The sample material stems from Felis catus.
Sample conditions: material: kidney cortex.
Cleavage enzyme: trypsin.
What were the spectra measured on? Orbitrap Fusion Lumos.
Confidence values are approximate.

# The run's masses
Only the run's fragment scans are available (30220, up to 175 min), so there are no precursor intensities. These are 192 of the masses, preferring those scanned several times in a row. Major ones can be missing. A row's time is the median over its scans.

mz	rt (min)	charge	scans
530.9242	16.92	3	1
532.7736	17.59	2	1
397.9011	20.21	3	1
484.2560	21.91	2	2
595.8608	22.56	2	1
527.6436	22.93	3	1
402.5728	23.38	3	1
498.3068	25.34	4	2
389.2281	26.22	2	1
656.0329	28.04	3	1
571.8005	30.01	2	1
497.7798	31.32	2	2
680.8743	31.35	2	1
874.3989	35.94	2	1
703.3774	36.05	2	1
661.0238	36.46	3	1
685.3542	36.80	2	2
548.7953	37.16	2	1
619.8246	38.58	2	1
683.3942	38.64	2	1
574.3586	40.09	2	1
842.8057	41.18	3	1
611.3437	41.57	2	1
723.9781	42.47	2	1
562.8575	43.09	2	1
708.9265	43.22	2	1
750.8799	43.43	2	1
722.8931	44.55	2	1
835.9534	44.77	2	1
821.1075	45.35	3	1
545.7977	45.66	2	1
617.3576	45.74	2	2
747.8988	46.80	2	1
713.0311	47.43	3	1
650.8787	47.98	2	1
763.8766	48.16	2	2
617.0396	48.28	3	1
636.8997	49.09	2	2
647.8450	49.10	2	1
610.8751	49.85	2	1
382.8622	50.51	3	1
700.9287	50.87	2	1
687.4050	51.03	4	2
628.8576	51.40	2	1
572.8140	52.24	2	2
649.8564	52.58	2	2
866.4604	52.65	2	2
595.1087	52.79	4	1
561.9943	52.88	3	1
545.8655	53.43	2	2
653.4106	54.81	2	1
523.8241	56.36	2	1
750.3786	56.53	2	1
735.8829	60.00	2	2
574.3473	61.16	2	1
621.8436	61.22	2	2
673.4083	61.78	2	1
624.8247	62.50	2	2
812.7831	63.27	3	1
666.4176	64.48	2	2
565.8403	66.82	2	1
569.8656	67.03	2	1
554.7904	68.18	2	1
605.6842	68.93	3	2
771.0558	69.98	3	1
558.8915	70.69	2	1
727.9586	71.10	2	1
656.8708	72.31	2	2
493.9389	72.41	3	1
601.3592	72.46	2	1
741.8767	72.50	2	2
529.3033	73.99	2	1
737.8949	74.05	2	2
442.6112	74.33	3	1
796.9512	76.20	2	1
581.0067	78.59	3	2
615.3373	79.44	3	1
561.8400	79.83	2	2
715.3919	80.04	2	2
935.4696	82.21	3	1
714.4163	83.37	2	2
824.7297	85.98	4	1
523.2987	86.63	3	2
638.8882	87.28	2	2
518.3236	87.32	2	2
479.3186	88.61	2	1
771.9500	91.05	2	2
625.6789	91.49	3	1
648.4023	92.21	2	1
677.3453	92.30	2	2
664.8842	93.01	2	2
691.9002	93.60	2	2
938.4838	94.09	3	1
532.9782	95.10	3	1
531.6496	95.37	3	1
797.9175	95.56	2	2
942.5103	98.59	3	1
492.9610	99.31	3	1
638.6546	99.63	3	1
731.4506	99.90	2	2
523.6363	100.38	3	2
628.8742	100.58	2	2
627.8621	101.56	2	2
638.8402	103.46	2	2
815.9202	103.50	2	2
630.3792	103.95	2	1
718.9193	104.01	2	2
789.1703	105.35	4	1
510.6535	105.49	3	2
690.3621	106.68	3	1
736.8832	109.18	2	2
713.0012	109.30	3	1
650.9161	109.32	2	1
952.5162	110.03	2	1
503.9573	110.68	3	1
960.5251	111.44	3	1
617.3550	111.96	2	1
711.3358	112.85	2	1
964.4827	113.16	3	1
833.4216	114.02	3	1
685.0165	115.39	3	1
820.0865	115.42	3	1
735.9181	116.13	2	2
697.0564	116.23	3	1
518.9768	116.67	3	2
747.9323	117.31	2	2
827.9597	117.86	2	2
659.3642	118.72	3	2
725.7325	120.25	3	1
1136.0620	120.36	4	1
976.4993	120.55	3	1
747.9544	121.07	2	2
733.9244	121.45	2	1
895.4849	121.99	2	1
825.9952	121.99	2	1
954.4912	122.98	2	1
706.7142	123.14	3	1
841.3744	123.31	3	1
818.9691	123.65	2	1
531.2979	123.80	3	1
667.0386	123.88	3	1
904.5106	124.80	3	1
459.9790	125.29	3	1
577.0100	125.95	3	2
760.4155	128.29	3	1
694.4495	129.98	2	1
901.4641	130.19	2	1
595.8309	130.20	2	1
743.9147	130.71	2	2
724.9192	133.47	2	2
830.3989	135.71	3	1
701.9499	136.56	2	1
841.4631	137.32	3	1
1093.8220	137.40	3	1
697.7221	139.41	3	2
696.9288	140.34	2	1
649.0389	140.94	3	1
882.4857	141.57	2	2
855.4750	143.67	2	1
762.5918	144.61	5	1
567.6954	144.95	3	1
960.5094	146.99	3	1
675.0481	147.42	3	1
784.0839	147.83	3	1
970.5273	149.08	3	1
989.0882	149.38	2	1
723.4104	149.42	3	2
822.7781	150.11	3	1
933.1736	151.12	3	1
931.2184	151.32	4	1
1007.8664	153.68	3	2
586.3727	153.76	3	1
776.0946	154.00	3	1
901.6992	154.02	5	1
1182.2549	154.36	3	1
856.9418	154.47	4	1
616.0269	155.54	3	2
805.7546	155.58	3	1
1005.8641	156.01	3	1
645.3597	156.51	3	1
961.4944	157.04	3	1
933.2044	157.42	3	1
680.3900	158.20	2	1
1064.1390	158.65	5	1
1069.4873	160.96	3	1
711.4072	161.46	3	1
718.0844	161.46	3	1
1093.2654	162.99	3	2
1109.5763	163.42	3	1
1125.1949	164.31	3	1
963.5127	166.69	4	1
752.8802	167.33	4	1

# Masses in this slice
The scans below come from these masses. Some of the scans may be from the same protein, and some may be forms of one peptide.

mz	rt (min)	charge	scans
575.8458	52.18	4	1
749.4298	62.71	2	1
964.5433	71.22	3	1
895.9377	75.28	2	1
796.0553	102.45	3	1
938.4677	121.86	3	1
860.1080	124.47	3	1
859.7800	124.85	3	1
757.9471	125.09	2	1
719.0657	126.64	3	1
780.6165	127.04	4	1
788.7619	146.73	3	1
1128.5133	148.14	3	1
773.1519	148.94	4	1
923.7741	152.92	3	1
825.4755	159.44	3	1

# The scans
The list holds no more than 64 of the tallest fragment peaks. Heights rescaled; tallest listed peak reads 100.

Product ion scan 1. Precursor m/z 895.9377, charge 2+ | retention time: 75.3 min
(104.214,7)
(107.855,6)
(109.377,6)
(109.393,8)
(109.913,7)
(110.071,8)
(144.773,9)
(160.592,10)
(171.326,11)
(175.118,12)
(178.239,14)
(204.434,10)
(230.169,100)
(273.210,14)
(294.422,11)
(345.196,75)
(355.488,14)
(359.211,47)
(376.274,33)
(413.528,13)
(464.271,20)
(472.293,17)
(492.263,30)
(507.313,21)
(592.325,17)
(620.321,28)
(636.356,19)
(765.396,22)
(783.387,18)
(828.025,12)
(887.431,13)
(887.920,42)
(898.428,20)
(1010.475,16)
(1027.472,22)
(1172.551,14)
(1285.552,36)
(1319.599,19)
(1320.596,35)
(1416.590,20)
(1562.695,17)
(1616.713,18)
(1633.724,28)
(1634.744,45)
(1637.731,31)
Suggested sequence: [TMT6plex]-DFQYNEEEMK[TMT6plex]
Assignment confidence: confident
Lower-ranked matches: n/a
From: V-type proton ATPase subunit C (ATP6V1C1, A0ABI7Y5Y2)
Assigned peaks:
(104.214,7) n/a
(107.855,6) n/a
(109.377,6) n/a
(109.393,8) n/a
(109.913,7) n/a
(110.071,8) n/a
(144.773,9) n/a
(160.592,10) n/a
(171.326,11) n/a
(175.118,12) n/a
(178.239,14) n/a
(204.434,10) n/a
(230.169,100) whole tag
(273.210,14) n/a
(294.422,11) n/a
(345.196,75) b1
(355.488,14) n/a
(359.211,47) n/a
(376.274,33) y1
(413.528,13) n/a
(464.271,20) a2
(472.293,17) n/a
(492.263,30) b2
(507.313,21) y2
(592.325,17) a3
(620.321,28) b3
(636.356,19) y3
(765.396,22) y4
(783.387,18) b4
(828.025,12) n/a
(887.431,13) n/a
(887.920,42) n/a
(898.428,20) n/a
(1010.475,16) n/a
(1027.472,22) n/a
(1172.551,14) n/a
(1285.552,36) n/a
(1319.599,19) n/a
(1320.596,35) n/a
(1416.590,20) n/a
(1562.695,17) n/a
(1616.713,18) n/a
(1633.724,28) n/a
(1634.744,45) n/a
(1637.731,31) n/a

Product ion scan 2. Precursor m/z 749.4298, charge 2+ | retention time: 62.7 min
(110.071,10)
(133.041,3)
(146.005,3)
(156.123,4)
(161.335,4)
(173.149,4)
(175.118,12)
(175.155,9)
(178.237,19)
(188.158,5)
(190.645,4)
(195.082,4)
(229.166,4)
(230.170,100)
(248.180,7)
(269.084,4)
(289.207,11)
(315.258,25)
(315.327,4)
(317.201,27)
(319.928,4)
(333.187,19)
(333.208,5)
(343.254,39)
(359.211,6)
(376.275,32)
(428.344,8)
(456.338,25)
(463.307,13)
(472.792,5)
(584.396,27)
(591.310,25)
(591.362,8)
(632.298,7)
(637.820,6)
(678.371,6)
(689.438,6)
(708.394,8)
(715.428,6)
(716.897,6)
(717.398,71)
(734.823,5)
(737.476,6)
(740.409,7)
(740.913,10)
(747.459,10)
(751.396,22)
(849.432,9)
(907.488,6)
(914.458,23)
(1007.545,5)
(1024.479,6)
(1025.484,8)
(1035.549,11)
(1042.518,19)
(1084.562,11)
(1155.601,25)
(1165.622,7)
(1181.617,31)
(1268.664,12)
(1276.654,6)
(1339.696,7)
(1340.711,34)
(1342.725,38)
Suggested sequence: [TMT6plex]-LIQYC[Carbamidomethyl]QSK[TMT6plex]
Assignment confidence: confident
Lower-ranked matches: n/a
From: NADP-dependent oxidoreductase domain-containing protein (AKR1B1, A0ABI7WVV4)
Assigned peaks:
(110.071,10) n/a
(133.041,3) Imm-C(cam)
(146.005,3) n/a
(156.123,4) n/a
(161.335,4) n/a
(173.149,4) n/a
(175.118,12) n/a
(175.155,9) n/a
(178.237,19) n/a
(188.158,5) n/a
(190.645,4) n/a
(195.082,4) n/a
(229.166,4) n/a
(230.170,100) whole tag
(248.180,7) n/a
(269.084,4) n/a
(289.207,11) n/a
(315.258,25) a1
(315.327,4) n/a
(317.201,27) n/a
(319.928,4) n/a
(333.187,19) n/a
(333.208,5) n/a
(343.254,39) b1
(359.211,6) n/a
(376.275,32) y1
(428.344,8) a2
(456.338,25) b2
(463.307,13) y2
(472.792,5) n/a
(584.396,27) b3
(591.310,25) n/a
(591.362,8) y3
(632.298,7) n/a
(637.820,6) n/a
(678.371,6) n/a
(689.438,6) n/a
(708.394,8) n/a
(715.428,6) n/a
(716.897,6) n/a
(717.398,71) n/a
(734.823,5) n/a
(737.476,6) n/a
(740.409,7) n/a
(740.913,10) precursor-NH3^2+
(747.459,10) b4
(751.396,22) y4
(849.432,9) n/a
(907.488,6) b5
(914.458,23) y5
(1007.545,5) n/a
(1024.479,6) n/a
(1025.484,8) y6-NH3
(1035.549,11) b6
(1042.518,19) y6
(1084.562,11) n/a
(1155.601,25) y7
(1165.622,7) n/a
(1181.617,31) n/a
(1268.664,12) n/a
(1276.654,6) n/a
(1339.696,7) n/a
(1340.711,34) n/a
(1342.725,38) n/a

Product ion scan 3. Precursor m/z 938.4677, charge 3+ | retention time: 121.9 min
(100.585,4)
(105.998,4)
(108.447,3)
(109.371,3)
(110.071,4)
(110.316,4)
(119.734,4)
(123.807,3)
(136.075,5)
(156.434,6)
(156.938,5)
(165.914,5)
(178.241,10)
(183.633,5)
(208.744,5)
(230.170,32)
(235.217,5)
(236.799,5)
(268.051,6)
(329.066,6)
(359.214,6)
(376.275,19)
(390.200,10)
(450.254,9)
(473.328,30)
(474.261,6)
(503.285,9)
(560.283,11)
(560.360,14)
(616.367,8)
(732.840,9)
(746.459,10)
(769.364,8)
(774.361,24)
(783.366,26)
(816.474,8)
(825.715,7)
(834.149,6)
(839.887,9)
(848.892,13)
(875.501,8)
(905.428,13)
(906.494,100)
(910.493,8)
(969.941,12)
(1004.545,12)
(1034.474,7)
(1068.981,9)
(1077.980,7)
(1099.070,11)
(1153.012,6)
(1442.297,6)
Suggested sequence: [TMT6plex]-DRFGLEGDEESTMLEESVSPK[TMT6plex]
Assignment confidence: confident
Lower-ranked matches: n/a
From: Talin 2 (TLN2, A0ABI7ZL41)
Assigned peaks:
(100.585,4) n/a
(105.998,4) n/a
(108.447,3) n/a
(109.371,3) n/a
(110.071,4) n/a
(110.316,4) n/a
(119.734,4) n/a
(123.807,3) n/a
(136.075,5) n/a
(156.434,6) n/a
(156.938,5) n/a
(165.914,5) n/a
(178.241,10) n/a
(183.633,5) n/a
(208.744,5) n/a
(230.170,32) whole tag
(235.217,5) n/a
(236.799,5) n/a
(268.051,6) n/a
(329.066,6) n/a
(359.214,6) n/a
(376.275,19) y1
(390.200,10) n/a
(450.254,9) n/a
(473.328,30) y2
(474.261,6) b6^2+
(503.285,9) n/a
(560.283,11) b8^2+
(560.360,14) y3
(616.367,8) n/a
(732.840,9) b11^2+
(746.459,10) y5
(769.364,8) n/a
(774.361,24) b12-H2O^2+
(783.366,26) b12^2+
(816.474,8) n/a
(825.715,7) n/a
(834.149,6) n/a
(839.887,9) b13-H2O^2+
(848.892,13) b13^2+
(875.501,8) y6
(905.428,13) b14^2+
(906.494,100) n/a
(910.493,8) n/a
(969.941,12) b15^2+
(1004.545,12) n/a
(1034.474,7) b16^2+
(1068.981,9) b17-H2O^2+
(1077.980,7) b17^2+
(1099.070,11) n/a
(1153.012,6) n/a
(1442.297,6) n/a

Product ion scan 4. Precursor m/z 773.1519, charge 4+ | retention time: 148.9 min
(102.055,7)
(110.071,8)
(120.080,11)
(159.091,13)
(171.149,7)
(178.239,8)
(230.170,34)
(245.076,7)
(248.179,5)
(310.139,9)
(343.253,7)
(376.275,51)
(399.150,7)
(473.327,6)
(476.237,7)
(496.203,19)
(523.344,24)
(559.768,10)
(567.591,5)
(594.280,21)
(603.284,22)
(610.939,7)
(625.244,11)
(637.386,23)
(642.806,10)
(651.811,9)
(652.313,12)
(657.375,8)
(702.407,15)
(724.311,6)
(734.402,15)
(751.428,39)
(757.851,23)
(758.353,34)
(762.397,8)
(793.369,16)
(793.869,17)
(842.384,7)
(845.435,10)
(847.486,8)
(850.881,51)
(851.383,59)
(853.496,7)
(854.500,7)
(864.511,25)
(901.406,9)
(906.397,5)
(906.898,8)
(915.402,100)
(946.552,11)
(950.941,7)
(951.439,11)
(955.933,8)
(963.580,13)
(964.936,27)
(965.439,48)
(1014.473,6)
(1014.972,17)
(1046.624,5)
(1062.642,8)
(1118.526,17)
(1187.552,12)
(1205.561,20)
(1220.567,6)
Suggested sequence: [TMT6plex]-IYSHDGTDSPPDADEVVVVLNNFK[TMT6plex]
Assignment confidence: confident
Lower-ranked matches: n/a
From: UDP-glucose glycoprotein glucosyltransferase 1 (UGGT1, A0ABI7YAP5)
Assigned peaks:
(102.055,7) Imm-E
(110.071,8) Imm-H
(120.080,11) Imm-F
(159.091,13) n/a
(171.149,7) n/a
(178.239,8) n/a
(230.170,34) whole tag
(245.076,7) DE internal
(248.179,5) n/a
(310.139,9) PPD internal
(343.253,7) b1
(376.275,51) y1
(399.150,7) PDAD internal
(473.327,6) n/a
(476.237,7) n/a
(496.203,19) PPDAD internal
(523.344,24) y2
(559.768,10) b8^2+
(567.591,5) n/a
(594.280,21) b9-H2O^2+
(603.284,22) b9^2+
(610.939,7) n/a
(625.244,11) PPDADE internal
(637.386,23) y3
(642.806,10) b10-H2O^2+
(651.811,9) b10^2+
(652.313,12) b10^2+ iso1
(657.375,8) n/a
(702.407,15) n/a
(724.311,6) n/a
(734.402,15) y4-NH3
(751.428,39) y4
(757.851,23) b12^2+
(758.353,34) b12^2+ iso1
(762.397,8) n/a
(793.369,16) b13^2+
(793.869,17) b13^2+ iso1
(842.384,7) n/a
(845.435,10) b5
(847.486,8) y5-NH3
(850.881,51) b14^2+
(851.383,59) b14^2+ iso1
(853.496,7) n/a
(854.500,7) n/a
(864.511,25) y5
(901.406,9) n/a
(906.397,5) b15-H2O^2+
(906.898,8) b15-H2O^2+ iso1
(915.402,100) b15^2+
(946.552,11) y6-NH3
(950.941,7) n/a
(951.439,11) n/a
(955.933,8) b16-H2O^2+
(963.580,13) y6
(964.936,27) b16^2+
(965.439,48) b16^2+ iso1
(1014.473,6) b17^2+
(1014.972,17) n/a
(1046.624,5) n/a
(1062.642,8) y7
(1118.526,17) b8
(1187.552,12) b9-H2O
(1205.561,20) b9
(1220.567,6) n/a

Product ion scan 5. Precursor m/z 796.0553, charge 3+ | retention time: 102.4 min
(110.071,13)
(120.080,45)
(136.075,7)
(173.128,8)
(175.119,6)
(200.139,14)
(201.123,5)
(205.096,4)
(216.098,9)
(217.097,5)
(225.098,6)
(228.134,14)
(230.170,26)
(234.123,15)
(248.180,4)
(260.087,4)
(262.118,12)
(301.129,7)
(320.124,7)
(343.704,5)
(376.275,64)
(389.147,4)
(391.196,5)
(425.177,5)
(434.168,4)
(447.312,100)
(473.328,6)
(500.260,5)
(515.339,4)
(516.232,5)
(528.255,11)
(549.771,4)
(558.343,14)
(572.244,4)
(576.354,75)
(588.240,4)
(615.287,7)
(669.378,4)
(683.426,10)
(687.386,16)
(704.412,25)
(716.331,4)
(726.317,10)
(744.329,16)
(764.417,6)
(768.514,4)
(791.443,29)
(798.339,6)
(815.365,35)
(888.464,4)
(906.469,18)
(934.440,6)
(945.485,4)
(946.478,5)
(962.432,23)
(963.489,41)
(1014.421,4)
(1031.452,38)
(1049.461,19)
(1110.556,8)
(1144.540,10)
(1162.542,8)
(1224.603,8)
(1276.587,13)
Suggested sequence: NLYHSEAFSINFGDSQEAK[TMT6plex]
Assignment confidence: confident
Lower-ranked matches: n/a
From: Serpin domain-containing protein (SERPINA4, A0ABI7Y024)
Assigned peaks:
(110.071,13) Imm-H
(120.080,45) Imm-F
(136.075,7) Imm-Y
(173.128,8) SI-CO internal
(175.119,6) n/a
(200.139,14) a2
(201.123,5) SI internal
(205.096,4) FG internal
(216.098,9) SQ internal
(217.097,5) n/a
(225.098,6) HS internal
(228.134,14) b2
(230.170,26) whole tag
(234.123,15) NF-CO internal
(248.180,4) n/a
(260.087,4) GDS internal
(262.118,12) NF internal
(301.129,7) YH internal
(320.124,7) FGD internal
(343.704,5) y4-H2O^2+
(376.275,64) y1
(389.147,4) n/a
(391.196,5) b3
(425.177,5) HSEA internal
(434.168,4) NFGD internal
(447.312,100) y2
(473.328,6) n/a
(500.260,5) a4
(515.339,4) n/a
(516.232,5) b9-H2O^2+
(528.255,11) b4
(549.771,4) n/a
(558.343,14) y3-H2O
(572.244,4) n/a
(576.354,75) y3
(588.240,4) n/a
(615.287,7) b5
(669.378,4) n/a
(683.426,10) n/a
(687.386,16) y4-NH3
(704.412,25) y4
(716.331,4) a6
(726.317,10) b6-H2O
(744.329,16) b6
(764.417,6) n/a
(768.514,4) n/a
(791.443,29) y5
(798.339,6) b7-NH3
(815.365,35) b7
(888.464,4) y6-H2O
(906.469,18) y6
(934.440,6) a8
(945.485,4) y7-H2O
(946.478,5) n/a
(962.432,23) b8
(963.489,41) y7
(1014.421,4) n/a
(1031.452,38) b9-H2O
(1049.461,19) b9
(1110.556,8) y8
(1144.540,10) b10-H2O
(1162.542,8) b10
(1224.603,8) y9
(1276.587,13) b11

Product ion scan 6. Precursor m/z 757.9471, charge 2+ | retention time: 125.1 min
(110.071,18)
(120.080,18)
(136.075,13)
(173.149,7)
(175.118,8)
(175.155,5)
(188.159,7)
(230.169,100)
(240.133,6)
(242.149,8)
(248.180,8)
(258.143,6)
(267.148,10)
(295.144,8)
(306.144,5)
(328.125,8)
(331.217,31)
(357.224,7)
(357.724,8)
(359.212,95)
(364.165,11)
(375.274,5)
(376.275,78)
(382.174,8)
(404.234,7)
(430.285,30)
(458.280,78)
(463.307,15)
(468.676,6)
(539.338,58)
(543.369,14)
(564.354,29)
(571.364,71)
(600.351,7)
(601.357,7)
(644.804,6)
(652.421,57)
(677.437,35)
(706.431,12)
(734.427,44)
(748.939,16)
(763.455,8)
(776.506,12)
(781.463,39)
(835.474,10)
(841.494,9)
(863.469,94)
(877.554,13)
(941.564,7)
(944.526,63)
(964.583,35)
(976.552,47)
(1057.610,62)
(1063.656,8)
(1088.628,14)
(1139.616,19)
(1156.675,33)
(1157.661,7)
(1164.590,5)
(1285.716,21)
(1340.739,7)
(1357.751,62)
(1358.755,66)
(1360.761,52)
Suggested sequence: [TMT6plex]-EVLYELYK[TMT6plex]
Assignment confidence: confident
Lower-ranked matches: n/a
From: V-type proton ATPase subunit C (ATP6V1C1, A0ABI7Y5Y2)
Assigned peaks:
(110.071,18) n/a
(120.080,18) n/a
(136.075,13) Imm-Y
(173.149,7) n/a
(175.118,8) n/a
(175.155,5) n/a
(188.159,7) n/a
(230.169,100) whole tag
(240.133,6) n/a
(242.149,8) n/a
(248.180,8) n/a
(258.143,6) n/a
(267.148,10) n/a
(295.144,8) n/a
(306.144,5) n/a
(328.125,8) n/a
(331.217,31) a1
(357.224,7) n/a
(357.724,8) n/a
(359.212,95) b1
(364.165,11) n/a
(375.274,5) n/a
(376.275,78) y1
(382.174,8) n/a
(404.234,7) n/a
(430.285,30) a2
(458.280,78) b2
(463.307,15) n/a
(468.676,6) n/a
(539.338,58) y2
(543.369,14) a3
(564.354,29) n/a
(571.364,71) b3
(600.351,7) n/a
(601.357,7) n/a
(644.804,6) n/a
(652.421,57) y3
(677.437,35) n/a
(706.431,12) a4
(734.427,44) b4
(748.939,16) precursor-H2O^2+
(763.455,8) y4-H2O
(776.506,12) n/a
(781.463,39) y4
(835.474,10) a5
(841.494,9) n/a
(863.469,94) b5
(877.554,13) n/a
(941.564,7) n/a
(944.526,63) y5
(964.583,35) n/a
(976.552,47) b6
(1057.610,62) y6
(1063.656,8) n/a
(1088.628,14) n/a
(1139.616,19) b7
(1156.675,33) y7
(1157.661,7) n/a
(1164.590,5) n/a
(1285.716,21) n/a
(1340.739,7) n/a
(1357.751,62) n/a
(1358.755,66) n/a
(1360.761,52) n/a

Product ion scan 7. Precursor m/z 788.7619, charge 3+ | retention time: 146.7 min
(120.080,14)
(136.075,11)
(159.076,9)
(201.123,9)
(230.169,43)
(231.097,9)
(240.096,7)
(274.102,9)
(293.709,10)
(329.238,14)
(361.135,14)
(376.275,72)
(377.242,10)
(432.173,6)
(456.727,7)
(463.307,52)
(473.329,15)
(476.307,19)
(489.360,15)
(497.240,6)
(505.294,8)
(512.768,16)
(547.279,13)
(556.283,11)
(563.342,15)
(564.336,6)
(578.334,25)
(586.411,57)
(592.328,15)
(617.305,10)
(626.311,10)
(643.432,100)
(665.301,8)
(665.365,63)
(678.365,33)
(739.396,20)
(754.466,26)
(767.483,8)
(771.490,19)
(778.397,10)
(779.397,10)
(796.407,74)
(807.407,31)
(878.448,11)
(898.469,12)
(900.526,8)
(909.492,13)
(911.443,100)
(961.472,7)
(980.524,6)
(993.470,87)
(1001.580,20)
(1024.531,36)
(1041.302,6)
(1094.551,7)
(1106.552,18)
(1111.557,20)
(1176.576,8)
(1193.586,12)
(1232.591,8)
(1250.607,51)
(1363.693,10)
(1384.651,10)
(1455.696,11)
Suggested sequence: [TMT6plex]-VFSN[Deamidated]EADLSGITEQGPLK[TMT6plex]
Assignment confidence: confident
Lower-ranked matches: n/a
From: Serpin domain-containing protein (SERPINA4, A0ABI7Y024)
Assigned peaks:
(120.080,14) Imm-F
(136.075,11) n/a
(159.076,9) n/a
(201.123,9) LS internal
(230.169,43) whole tag
(231.097,9) TE internal
(240.096,7) n/a
(274.102,9) n/a
(293.709,10) y3^2+
(329.238,14) b1
(361.135,14) n/a
(376.275,72) y1
(377.242,10) n/a
(432.173,6) n/a
(456.727,7) n/a
(463.307,52) n/a
(473.329,15) n/a
(476.307,19) b2
(489.360,15) y2
(497.240,6) n/a
(505.294,8) n/a
(512.768,16) n/a
(547.279,13) n/a
(556.283,11) n/a
(563.342,15) b3
(564.336,6) n/a
(578.334,25) n/a
(586.411,57) y3
(592.328,15) n/a
(617.305,10) n/a
(626.311,10) n/a
(643.432,100) y4
(665.301,8) n/a
(665.365,63) n/a
(678.365,33) b4
(739.396,20) n/a
(754.466,26) y5-NH3
(767.483,8) n/a
(771.490,19) y5
(778.397,10) n/a
(779.397,10) n/a
(796.407,74) n/a
(807.407,31) b5
(878.448,11) b6
(898.469,12) n/a
(900.526,8) y6
(909.492,13) n/a
(911.443,100) n/a
(961.472,7) n/a
(980.524,6) n/a
(993.470,87) b7
(1001.580,20) y7
(1024.531,36) n/a
(1041.302,6) n/a
(1094.551,7) n/a
(1106.552,18) b8
(1111.557,20) n/a
(1176.576,8) n/a
(1193.586,12) b9
(1232.591,8) b10-H2O
(1250.607,51) b10
(1363.693,10) b11
(1384.651,10) n/a
(1455.696,11) n/a

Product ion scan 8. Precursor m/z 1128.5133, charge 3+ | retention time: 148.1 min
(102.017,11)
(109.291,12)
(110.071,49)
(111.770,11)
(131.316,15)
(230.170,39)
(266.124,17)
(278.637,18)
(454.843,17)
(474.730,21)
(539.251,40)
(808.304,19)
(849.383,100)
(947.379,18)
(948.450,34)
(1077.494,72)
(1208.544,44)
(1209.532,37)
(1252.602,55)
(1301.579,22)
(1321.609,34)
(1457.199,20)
Suggested sequence: unassigned

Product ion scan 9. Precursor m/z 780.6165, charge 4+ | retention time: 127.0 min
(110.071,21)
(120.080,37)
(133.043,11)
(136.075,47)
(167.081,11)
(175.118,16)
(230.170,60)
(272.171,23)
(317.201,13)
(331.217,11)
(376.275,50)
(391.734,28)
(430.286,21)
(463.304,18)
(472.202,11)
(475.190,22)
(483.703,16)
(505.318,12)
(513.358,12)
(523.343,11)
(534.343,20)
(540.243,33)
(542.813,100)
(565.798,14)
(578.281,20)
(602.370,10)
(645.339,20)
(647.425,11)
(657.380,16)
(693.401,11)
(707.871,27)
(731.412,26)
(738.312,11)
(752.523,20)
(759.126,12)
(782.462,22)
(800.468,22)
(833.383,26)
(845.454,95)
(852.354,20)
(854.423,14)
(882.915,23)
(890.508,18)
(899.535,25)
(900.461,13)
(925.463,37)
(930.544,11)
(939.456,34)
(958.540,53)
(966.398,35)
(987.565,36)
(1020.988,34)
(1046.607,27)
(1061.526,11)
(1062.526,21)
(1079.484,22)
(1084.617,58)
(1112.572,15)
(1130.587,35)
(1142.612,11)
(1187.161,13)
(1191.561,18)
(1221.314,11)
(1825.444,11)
Suggested sequence: [TMT6plex]-STC[Carbamidomethyl]C[Carbamidomethyl]NNLYLVTNC[Carbamidomethyl]VEHALTAC[Carbamidomethyl]HPR
Assignment confidence: confident
Lower-ranked matches: n/a
From: Retinol dehydrogenase 16 (RDH16, A0ABI7Y505)
Assigned peaks:
(110.071,21) Imm-H
(120.080,37) n/a
(133.043,11) Imm-C(cam)
(136.075,47) Imm-Y
(167.081,11) n/a
(175.118,16) y1
(230.170,60) whole tag
(272.171,23) y2
(317.201,13) b1
(331.217,11) n/a
(376.275,50) n/a
(391.734,28) n/a
(430.286,21) n/a
(463.304,18) n/a
(472.202,11) n/a
(475.190,22) n/a
(483.703,16) n/a
(505.318,12) n/a
(513.358,12) n/a
(523.343,11) n/a
(534.343,20) n/a
(540.243,33) n/a
(542.813,100) n/a
(565.798,14) n/a
(578.281,20) b3
(602.370,10) n/a
(645.339,20) n/a
(647.425,11) n/a
(657.380,16) n/a
(693.401,11) n/a
(707.871,27) n/a
(731.412,26) n/a
(738.312,11) b4
(752.523,20) n/a
(759.126,12) n/a
(782.462,22) n/a
(800.468,22) n/a
(833.383,26) y14^2+
(845.454,95) n/a
(852.354,20) b5
(854.423,14) y7
(882.915,23) y15^2+
(890.508,18) n/a
(899.535,25) n/a
(900.461,13) n/a
(925.463,37) y8
(930.544,11) n/a
(939.456,34) y16^2+
(958.540,53) n/a
(966.398,35) b6
(987.565,36) n/a
(1020.988,34) y17^2+
(1046.607,27) n/a
(1061.526,11) n/a
(1062.526,21) y9
(1079.484,22) b7
(1084.617,58) n/a
(1112.572,15) n/a
(1130.587,35) n/a
(1142.612,11) n/a
(1187.161,13) n/a
(1191.561,18) y10
(1221.314,11) n/a
(1825.444,11) n/a

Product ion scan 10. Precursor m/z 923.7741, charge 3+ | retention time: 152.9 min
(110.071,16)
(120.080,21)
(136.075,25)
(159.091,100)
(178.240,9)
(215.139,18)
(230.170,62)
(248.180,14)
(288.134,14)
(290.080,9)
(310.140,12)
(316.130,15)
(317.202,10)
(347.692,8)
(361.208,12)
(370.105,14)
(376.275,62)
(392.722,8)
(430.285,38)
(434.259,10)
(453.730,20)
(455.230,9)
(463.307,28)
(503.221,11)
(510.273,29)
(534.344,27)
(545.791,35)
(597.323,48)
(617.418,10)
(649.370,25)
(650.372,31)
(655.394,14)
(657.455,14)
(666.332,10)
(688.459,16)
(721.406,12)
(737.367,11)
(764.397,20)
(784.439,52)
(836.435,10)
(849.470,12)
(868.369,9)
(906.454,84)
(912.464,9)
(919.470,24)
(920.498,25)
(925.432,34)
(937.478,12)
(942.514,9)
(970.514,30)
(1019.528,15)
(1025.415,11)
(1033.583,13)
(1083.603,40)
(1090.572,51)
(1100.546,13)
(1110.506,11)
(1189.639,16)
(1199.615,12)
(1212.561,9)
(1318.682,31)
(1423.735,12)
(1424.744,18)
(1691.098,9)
Suggested sequence: [TMT6plex]-SLPQEWLWC[Carbamidomethyl]ETWC[Carbamidomethyl]DDASK[TMT6plex]
Assignment confidence: confident
Lower-ranked matches: n/a
From: UDP-glucose glycoprotein glucosyltransferase 1 (UGGT1, A0ABI7YAP5)
Assigned peaks:
(110.071,16) n/a
(120.080,21) n/a
(136.075,25) n/a
(159.091,100) Imm-W
(178.240,9) n/a
(215.139,18) n/a
(230.170,62) whole tag
(248.180,14) n/a
(288.134,14) n/a
(290.080,9) n/a
(310.140,12) n/a
(316.130,15) n/a
(317.202,10) b1
(347.692,8) n/a
(361.208,12) n/a
(370.105,14) n/a
(376.275,62) y1
(392.722,8) n/a
(430.285,38) b2
(434.259,10) n/a
(453.730,20) n/a
(455.230,9) n/a
(463.307,28) y2
(503.221,11) n/a
(510.273,29) n/a
(534.344,27) y3
(545.791,35) n/a
(597.323,48) n/a
(617.418,10) n/a
(649.370,25) y4
(650.372,31) n/a
(655.394,14) b4
(657.455,14) n/a
(666.332,10) n/a
(688.459,16) n/a
(721.406,12) n/a
(737.367,11) n/a
(764.397,20) y5
(784.439,52) b5
(836.435,10) n/a
(849.470,12) n/a
(868.369,9) n/a
(906.454,84) n/a
(912.464,9) n/a
(919.470,24) n/a
(920.498,25) n/a
(925.432,34) n/a
(937.478,12) n/a
(942.514,9) n/a
(970.514,30) b6
(1019.528,15) n/a
(1025.415,11) n/a
(1033.583,13) n/a
(1083.603,40) b7
(1090.572,51) n/a
(1100.546,13) n/a
(1110.506,11) y7
(1189.639,16) n/a
(1199.615,12) n/a
(1212.561,9) n/a
(1318.682,31) n/a
(1423.735,12) n/a
(1424.744,18) n/a
(1691.098,9) n/a

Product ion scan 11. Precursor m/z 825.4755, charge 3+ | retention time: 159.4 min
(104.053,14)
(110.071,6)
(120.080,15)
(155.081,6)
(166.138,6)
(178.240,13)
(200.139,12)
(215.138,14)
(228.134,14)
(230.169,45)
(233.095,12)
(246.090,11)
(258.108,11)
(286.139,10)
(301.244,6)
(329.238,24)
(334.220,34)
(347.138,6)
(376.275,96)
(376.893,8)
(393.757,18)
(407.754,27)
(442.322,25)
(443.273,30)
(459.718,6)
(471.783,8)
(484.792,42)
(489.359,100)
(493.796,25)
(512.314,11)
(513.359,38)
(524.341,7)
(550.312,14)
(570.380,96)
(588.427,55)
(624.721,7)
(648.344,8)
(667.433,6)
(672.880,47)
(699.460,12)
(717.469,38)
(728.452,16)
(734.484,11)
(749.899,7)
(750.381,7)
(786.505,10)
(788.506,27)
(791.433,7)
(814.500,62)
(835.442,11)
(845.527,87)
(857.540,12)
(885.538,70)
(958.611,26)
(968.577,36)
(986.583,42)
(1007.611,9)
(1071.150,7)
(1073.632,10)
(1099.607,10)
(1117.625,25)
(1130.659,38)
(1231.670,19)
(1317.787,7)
Suggested sequence: [TMT6plex]-VLAGPFATMNLGDLGAEVIK[TMT6plex]
Assignment confidence: confident
Lower-ranked matches: n/a
From: Succinyl-CoA:glutarate-CoA transferase (SUGCT, A0ABI7XEL0)
Assigned peaks:
(104.053,14) Imm-M
(110.071,6) n/a
(120.080,15) Imm-F
(155.081,6) GP internal
(166.138,6) n/a
(178.240,13) n/a
(200.139,12) NL-CO internal
(215.138,14) n/a
(228.134,14) NL internal
(230.169,45) whole tag
(233.095,12) TM internal
(246.090,11) MN internal
(258.108,11) GAE internal
(286.139,10) LGD internal
(301.244,6) a1
(329.238,24) b1
(334.220,34) n/a
(347.138,6) TMN internal
(376.275,96) y1
(376.893,8) n/a
(393.757,18) n/a
(407.754,27) n/a
(442.322,25) b2
(443.273,30) n/a
(459.718,6) n/a
(471.783,8) n/a
(484.792,42) n/a
(489.359,100) y2
(493.796,25) n/a
(512.314,11) n/a
(513.359,38) b3
(524.341,7) n/a
(550.312,14) n/a
(570.380,96) b4
(588.427,55) y3
(624.721,7) n/a
(648.344,8) n/a
(667.433,6) b5
(672.880,47) n/a
(699.460,12) y4-H2O
(717.469,38) y4
(728.452,16) n/a
(734.484,11) n/a
(749.899,7) n/a
(750.381,7) n/a
(786.505,10) a6
(788.506,27) y5
(791.433,7) n/a
(814.500,62) b6
(835.442,11) n/a
(845.527,87) y6
(857.540,12) a7
(885.538,70) b7
(958.611,26) y7
(968.577,36) b8-H2O
(986.583,42) b8
(1007.611,9) n/a
(1071.150,7) n/a
(1073.632,10) y8
(1099.607,10) b9-H2O
(1117.625,25) b9
(1130.659,38) y9
(1231.670,19) b10
(1317.787,7) n/a

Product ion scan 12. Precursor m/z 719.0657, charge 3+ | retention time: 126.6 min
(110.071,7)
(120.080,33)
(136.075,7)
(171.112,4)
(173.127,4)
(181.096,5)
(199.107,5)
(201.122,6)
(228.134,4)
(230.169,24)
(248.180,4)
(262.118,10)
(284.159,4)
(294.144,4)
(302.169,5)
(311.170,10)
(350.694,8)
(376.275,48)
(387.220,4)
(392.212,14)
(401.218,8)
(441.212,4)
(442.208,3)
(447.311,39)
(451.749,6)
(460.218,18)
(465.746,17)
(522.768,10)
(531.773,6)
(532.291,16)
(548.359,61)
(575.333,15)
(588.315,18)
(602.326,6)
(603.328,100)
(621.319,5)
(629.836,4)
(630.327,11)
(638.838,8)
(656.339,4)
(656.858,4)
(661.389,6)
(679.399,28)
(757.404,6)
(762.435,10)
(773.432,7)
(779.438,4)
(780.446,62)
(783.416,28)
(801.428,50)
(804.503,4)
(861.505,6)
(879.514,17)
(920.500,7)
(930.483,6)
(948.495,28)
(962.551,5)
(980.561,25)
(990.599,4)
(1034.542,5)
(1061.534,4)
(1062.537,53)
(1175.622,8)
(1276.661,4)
Suggested sequence: [TMT6plex]-STGGAPTFNITVTMTAK[TMT6plex]
Assignment confidence: confident
Lower-ranked matches: n/a
From: Profilin (PFN1, A0ABI7ZTY4)
Assigned peaks:
(110.071,7) n/a
(120.080,33) Imm-F
(136.075,7) n/a
(171.112,4) PT-CO internal
(173.127,4) TV-CO internal
(181.096,5) PT-H2O internal
(199.107,5) PT internal
(201.122,6) TV internal
(228.134,4) NI internal
(230.169,24) whole tag
(248.180,4) n/a
(262.118,10) FN internal
(284.159,4) TVT-H2O internal
(294.144,4) n/a
(302.169,5) TVT internal
(311.170,10) n/a
(350.694,8) n/a
(376.275,48) y1
(387.220,4) n/a
(392.212,14) n/a
(401.218,8) n/a
(441.212,4) n/a
(442.208,3) n/a
(447.311,39) y2
(451.749,6) n/a
(460.218,18) PTFN internal
(465.746,17) n/a
(522.768,10) n/a
(531.773,6) n/a
(532.291,16) b4
(548.359,61) y3
(575.333,15) a5
(588.315,18) n/a
(602.326,6) n/a
(603.328,100) b5
(621.319,5) n/a
(629.836,4) n/a
(630.327,11) n/a
(638.838,8) n/a
(656.339,4) n/a
(656.858,4) n/a
(661.389,6) y4-H2O
(679.399,28) y4
(757.404,6) n/a
(762.435,10) y5-H2O
(773.432,7) a7
(779.438,4) n/a
(780.446,62) y5
(783.416,28) b7-H2O
(801.428,50) b7
(804.503,4) n/a
(861.505,6) y6-H2O
(879.514,17) y6
(920.500,7) a8
(930.483,6) b8-H2O
(948.495,28) b8
(962.551,5) y7-H2O
(980.561,25) y7
(990.599,4) n/a
(1034.542,5) a9
(1061.534,4) n/a
(1062.537,53) b9
(1175.622,8) b10
(1276.661,4) b11

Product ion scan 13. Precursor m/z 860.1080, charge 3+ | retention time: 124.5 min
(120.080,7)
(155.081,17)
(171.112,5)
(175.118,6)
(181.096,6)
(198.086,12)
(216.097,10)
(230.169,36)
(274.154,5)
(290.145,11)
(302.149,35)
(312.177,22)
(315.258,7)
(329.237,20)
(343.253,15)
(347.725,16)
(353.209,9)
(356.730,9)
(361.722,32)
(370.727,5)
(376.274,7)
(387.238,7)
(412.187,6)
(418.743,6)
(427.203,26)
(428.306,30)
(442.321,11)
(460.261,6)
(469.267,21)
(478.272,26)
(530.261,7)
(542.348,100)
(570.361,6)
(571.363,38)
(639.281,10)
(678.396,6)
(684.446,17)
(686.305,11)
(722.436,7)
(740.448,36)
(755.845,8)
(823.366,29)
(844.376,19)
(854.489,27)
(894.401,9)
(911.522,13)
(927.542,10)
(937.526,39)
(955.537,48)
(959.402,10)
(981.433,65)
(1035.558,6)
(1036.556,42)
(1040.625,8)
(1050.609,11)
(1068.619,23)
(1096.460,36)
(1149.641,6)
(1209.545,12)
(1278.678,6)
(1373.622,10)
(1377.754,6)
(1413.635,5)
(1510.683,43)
Suggested sequence: [TMT6plex]-VVNPTNTIPGFLN[Deamidated]SAPSPDDRH
Assignment confidence: confident
Lower-ranked matches: n/a
From: Serpin domain-containing protein (SERPINA4, A0ABI7Y024)
Assigned peaks:
(120.080,7) Imm-F
(155.081,17) PG internal
(171.112,5) n/a
(175.118,6) n/a
(181.096,6) n/a
(198.086,12) TN-H2O internal
(216.097,10) TN internal
(230.169,36) whole tag
(274.154,5) n/a
(290.145,11) n/a
(302.149,35) PGF internal
(312.177,22) y2
(315.258,7) n/a
(329.237,20) b1
(343.253,15) n/a
(347.725,16) n/a
(353.209,9) n/a
(356.730,9) n/a
(361.722,32) n/a
(370.727,5) n/a
(376.274,7) n/a
(387.238,7) n/a
(412.187,6) y7^2+
(418.743,6) n/a
(427.203,26) y3
(428.306,30) b2
(442.321,11) n/a
(460.261,6) n/a
(469.267,21) n/a
(478.272,26) n/a
(530.261,7) PGFLN[Deamidated] internal
(542.348,100) b3
(570.361,6) n/a
(571.363,38) n/a
(639.281,10) y5
(678.396,6) n/a
(684.446,17) n/a
(686.305,11) n/a
(722.436,7) b5-H2O
(740.448,36) b5
(755.845,8) y14^2+
(823.366,29) y7
(844.376,19) n/a
(854.489,27) b6
(894.401,9) y8
(911.522,13) n/a
(927.542,10) a7
(937.526,39) b7-H2O
(955.537,48) b7
(959.402,10) n/a
(981.433,65) y9
(1035.558,6) n/a
(1036.556,42) n/a
(1040.625,8) a8
(1050.609,11) b8-H2O
(1068.619,23) b8
(1096.460,36) y10
(1149.641,6) n/a
(1209.545,12) y11
(1278.678,6) n/a
(1373.622,10) n/a
(1377.754,6) n/a
(1413.635,5) y13
(1510.683,43) y14

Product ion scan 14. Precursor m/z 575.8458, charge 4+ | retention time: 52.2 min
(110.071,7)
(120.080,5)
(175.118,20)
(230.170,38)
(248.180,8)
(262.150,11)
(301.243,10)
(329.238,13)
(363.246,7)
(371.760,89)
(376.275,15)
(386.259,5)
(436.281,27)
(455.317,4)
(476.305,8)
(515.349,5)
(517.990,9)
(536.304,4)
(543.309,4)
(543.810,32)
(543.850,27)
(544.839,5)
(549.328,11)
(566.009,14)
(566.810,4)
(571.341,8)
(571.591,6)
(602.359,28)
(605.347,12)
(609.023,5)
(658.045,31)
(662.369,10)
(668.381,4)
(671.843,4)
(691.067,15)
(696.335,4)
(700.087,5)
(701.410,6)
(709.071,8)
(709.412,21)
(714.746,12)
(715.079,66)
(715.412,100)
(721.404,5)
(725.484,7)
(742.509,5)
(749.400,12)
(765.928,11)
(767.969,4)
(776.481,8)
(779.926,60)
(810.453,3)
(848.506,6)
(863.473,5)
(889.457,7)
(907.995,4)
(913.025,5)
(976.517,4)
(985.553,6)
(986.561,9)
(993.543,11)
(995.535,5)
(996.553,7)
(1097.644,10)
Suggested sequence: [TMT6plex]-VFEGSPK[TMT6plex]PEEPLK[TMT6plex]R
Assignment confidence: confident
Lower-ranked matches: n/a
From: Neutral cholesterol ester hydrolase 1 (NCEH1, A0ABI7WPK8)
Assigned peaks:
(110.071,7) n/a
(120.080,5) Imm-F
(175.118,20) y1
(230.170,38) whole tag
(248.180,8) n/a
(262.150,11) n/a
(301.243,10) a1
(329.238,13) b1
(363.246,7) y4-NH3^2+
(371.760,89) y4^2+
(376.275,15) n/a
(386.259,5) n/a
(436.281,27) y5^2+
(455.317,4) PK[TMT6plex] internal
(476.305,8) b2
(515.349,5) y2-NH3
(517.990,9) y9^3+
(536.304,4) n/a
(543.309,4) n/a
(543.810,32) n/a
(543.850,27) n/a
(544.839,5) n/a
(549.328,11) y7^2+
(566.009,14) y11^3+
(566.810,4) n/a
(571.341,8) precursor-H2O^4+
(571.591,6) precursor-NH3^4+
(602.359,28) b7^2+
(605.347,12) b3
(609.023,5) y12^3+
(658.045,31) y13^3+
(662.369,10) b4
(668.381,4) n/a
(671.843,4) n/a
(691.067,15) n/a
(696.335,4) n/a
(700.087,5) n/a
(701.410,6) n/a
(709.071,8) n/a
(709.412,21) b13^3+
(714.746,12) n/a
(715.079,66) n/a
(715.412,100) b9^2+
(721.404,5) a5
(725.484,7) y4-NH3
(742.509,5) y4
(749.400,12) b5
(765.928,11) n/a
(767.969,4) y9-NH3^2+
(776.481,8) y9^2+
(779.926,60) b10^2+
(810.453,3) PK[TMT6plex]PEE internal
(848.506,6) y11^2+
(863.473,5) n/a
(889.457,7) n/a
(907.995,4) n/a
(913.025,5) y12^2+
(976.517,4) n/a
(985.553,6) n/a
(986.561,9) y13^2+
(993.543,11) n/a
(995.535,5) n/a
(996.553,7) n/a
(1097.644,10) y7

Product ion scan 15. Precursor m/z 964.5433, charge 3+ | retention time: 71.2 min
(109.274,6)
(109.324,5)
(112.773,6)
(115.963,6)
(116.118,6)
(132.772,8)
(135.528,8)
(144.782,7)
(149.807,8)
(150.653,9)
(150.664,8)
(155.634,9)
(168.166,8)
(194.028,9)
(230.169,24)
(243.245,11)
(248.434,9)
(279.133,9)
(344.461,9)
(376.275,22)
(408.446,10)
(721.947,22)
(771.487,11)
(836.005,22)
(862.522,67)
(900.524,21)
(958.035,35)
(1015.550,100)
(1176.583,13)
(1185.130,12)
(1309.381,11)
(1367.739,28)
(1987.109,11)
Suggested sequence: [TMT6plex]-K[TMT6plex]EGK[TMT6plex]PTNVEEDDPELFK[TMT6plex]
Assignment confidence: confident
Lower-ranked matches: n/a
From: J domain-containing protein (DNAJC8, A0ABI7ZSV9)
Assigned peaks:
(109.274,6) n/a
(109.324,5) n/a
(112.773,6) n/a
(115.963,6) n/a
(116.118,6) n/a
(132.772,8) n/a
(135.528,8) n/a
(144.782,7) n/a
(149.807,8) n/a
(150.653,9) n/a
(150.664,8) n/a
(155.634,9) n/a
(168.166,8) n/a
(194.028,9) n/a
(230.169,24) whole tag
(243.245,11) n/a
(248.434,9) n/a
(279.133,9) n/a
(344.461,9) n/a
(376.275,22) y1
(408.446,10) n/a
(721.947,22) b7^2+
(771.487,11) b8^2+
(836.005,22) b9^2+
(862.522,67) y5
(900.524,21) b10^2+
(958.035,35) b11^2+
(1015.550,100) b12^2+
(1176.583,13) n/a
(1185.130,12) b15^2+
(1309.381,11) n/a
(1367.739,28) n/a
(1987.109,11) n/a

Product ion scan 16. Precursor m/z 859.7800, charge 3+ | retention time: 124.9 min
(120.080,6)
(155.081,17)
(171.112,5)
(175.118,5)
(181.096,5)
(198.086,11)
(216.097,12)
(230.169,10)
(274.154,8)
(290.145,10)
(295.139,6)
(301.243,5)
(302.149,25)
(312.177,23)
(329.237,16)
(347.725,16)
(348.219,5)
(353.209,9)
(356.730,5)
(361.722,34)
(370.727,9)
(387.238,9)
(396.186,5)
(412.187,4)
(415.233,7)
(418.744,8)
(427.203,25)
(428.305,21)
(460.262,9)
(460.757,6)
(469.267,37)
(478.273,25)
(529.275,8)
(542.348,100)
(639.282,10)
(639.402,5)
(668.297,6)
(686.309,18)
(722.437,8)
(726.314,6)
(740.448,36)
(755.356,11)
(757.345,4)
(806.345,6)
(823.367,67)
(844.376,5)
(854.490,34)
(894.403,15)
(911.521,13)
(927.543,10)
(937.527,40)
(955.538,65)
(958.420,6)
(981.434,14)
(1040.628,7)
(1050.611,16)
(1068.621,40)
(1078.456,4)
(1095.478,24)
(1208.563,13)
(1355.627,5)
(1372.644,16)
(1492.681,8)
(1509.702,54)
Relative to scan 13, this peptide measures about 0.98 Da lighter. The peaks in common include that scan's b8, y2, y3, y5, y7, y7^2+, y8 and y9. Moved by the same mass, divided by the ion's charge: that scan's y10 to 1095.478, y11 to 1208.563, y14 to 1509.702, y14^2+ to 755.356.
Suggested sequence: [TMT6plex]-VVNPTNTIPGFLNSAPSPDDRH
Assignment confidence: confident
Lower-ranked matches: n/a
From: Serpin domain-containing protein (SERPINA4, A0ABI7Y024)
Assigned peaks:
(120.080,6) Imm-F
(155.081,17) PG internal
(171.112,5) n/a
(175.118,5) n/a
(181.096,5) n/a
(198.086,11) TN-H2O internal
(216.097,12) TN internal
(230.169,10) whole tag
(274.154,8) n/a
(290.145,10) n/a
(295.139,6) n/a
(301.243,5) a1
(302.149,25) PGF internal
(312.177,23) y2
(329.237,16) b1
(347.725,16) n/a
(348.219,5) n/a
(353.209,9) n/a
(356.730,5) n/a
(361.722,34) n/a
(370.727,9) n/a
(387.238,9) n/a
(396.186,5) n/a
(412.187,4) y7^2+
(415.233,7) IPGF internal
(418.744,8) n/a
(427.203,25) y3
(428.305,21) b2
(460.262,9) n/a
(460.757,6) n/a
(469.267,37) n/a
(478.273,25) n/a
(529.275,8) PGFLN internal
(542.348,100) b3
(639.282,10) y5
(639.402,5) b4
(668.297,6) PSPDDR internal
(686.309,18) n/a
(722.437,8) b5-H2O
(726.314,6) y6
(740.448,36) b5
(755.356,11) y14^2+
(757.345,4) n/a
(806.345,6) y7-NH3
(823.367,67) y7
(844.376,5) n/a
(854.490,34) b6
(894.403,15) y8
(911.521,13) n/a
(927.543,10) a7
(937.527,40) b7-H2O
(955.538,65) b7
(958.420,6) n/a
(981.434,14) y9
(1040.628,7) a8
(1050.611,16) b8-H2O
(1068.621,40) b8
(1078.456,4) y10-NH3
(1095.478,24) y10
(1208.563,13) y11
(1355.627,5) y12
(1372.644,16) n/a
(1492.681,8) y14-NH3
(1509.702,54) y14

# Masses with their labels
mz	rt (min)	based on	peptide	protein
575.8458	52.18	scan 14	[TMT6plex]-VFEGSPK[TMT6plex]PEEPLK[TMT6plex]R	NCEH1
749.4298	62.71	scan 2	[TMT6plex]-LIQYC[Carbamidomethyl]QSK[TMT6plex]	AKR1B1
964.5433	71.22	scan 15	[TMT6plex]-K[TMT6plex]EGK[TMT6plex]PTNVEEDDPELFK[TMT6plex]	DNAJC8
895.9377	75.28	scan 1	[TMT6plex]-DFQYNEEEMK[TMT6plex]	ATP6V1C1
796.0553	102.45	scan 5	NLYHSEAFSINFGDSQEAK[TMT6plex]	SERPINA4
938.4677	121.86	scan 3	[TMT6plex]-DRFGLEGDEESTMLEESVSPK[TMT6plex]	TLN2
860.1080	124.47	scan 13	[TMT6plex]-VVNPTNTIPGFLN[Deamidated]SAPSPDDRH	SERPINA4
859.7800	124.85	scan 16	[TMT6plex]-VVNPTNTIPGFLNSAPSPDDRH	SERPINA4
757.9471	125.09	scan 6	[TMT6plex]-EVLYELYK[TMT6plex]	ATP6V1C1
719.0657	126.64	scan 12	[TMT6plex]-STGGAPTFNITVTMTAK[TMT6plex]	PFN1
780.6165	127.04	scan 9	[TMT6plex]-STC[Carbamidomethyl]C[Carbamidomethyl]NNLYLVTNC[Carbamidomethyl]VEHALTAC[Carbamidomethyl]HPR	RDH16
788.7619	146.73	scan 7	[TMT6plex]-VFSN[Deamidated]EADLSGITEQGPLK[TMT6plex]	SERPINA4
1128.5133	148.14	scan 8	no label	-
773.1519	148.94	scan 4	[TMT6plex]-IYSHDGTDSPPDADEVVVVLNNFK[TMT6plex]	UGGT1
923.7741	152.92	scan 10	[TMT6plex]-SLPQEWLWC[Carbamidomethyl]ETWC[Carbamidomethyl]DDASK[TMT6plex]	UGGT1
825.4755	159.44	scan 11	[TMT6plex]-VLAGPFATMNLGDLGAEVIK[TMT6plex]	SUGCT

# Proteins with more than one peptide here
- Scans 1 and 6: 2 peptides of V-type proton ATPase subunit C (ATP6V1C1, A0ABI7Y5Y2). These scans cover residues 250-259 and 333-340 of its 439 residues.
- Scans 4 and 10: 2 peptides of UDP-glucose glycoprotein glucosyltransferase 1 (UGGT1, A0ABI7YAP5). These scans cover residues 1178-1201 and 1468-1485 of its 1556 residues.
- Scans 5, 7, 13 and 16: 3 peptides of Serpin domain-containing protein (SERPINA4, A0ABI7Y024). These scans cover residues 227-245, 402-419 and 479-500 of its 500 residues.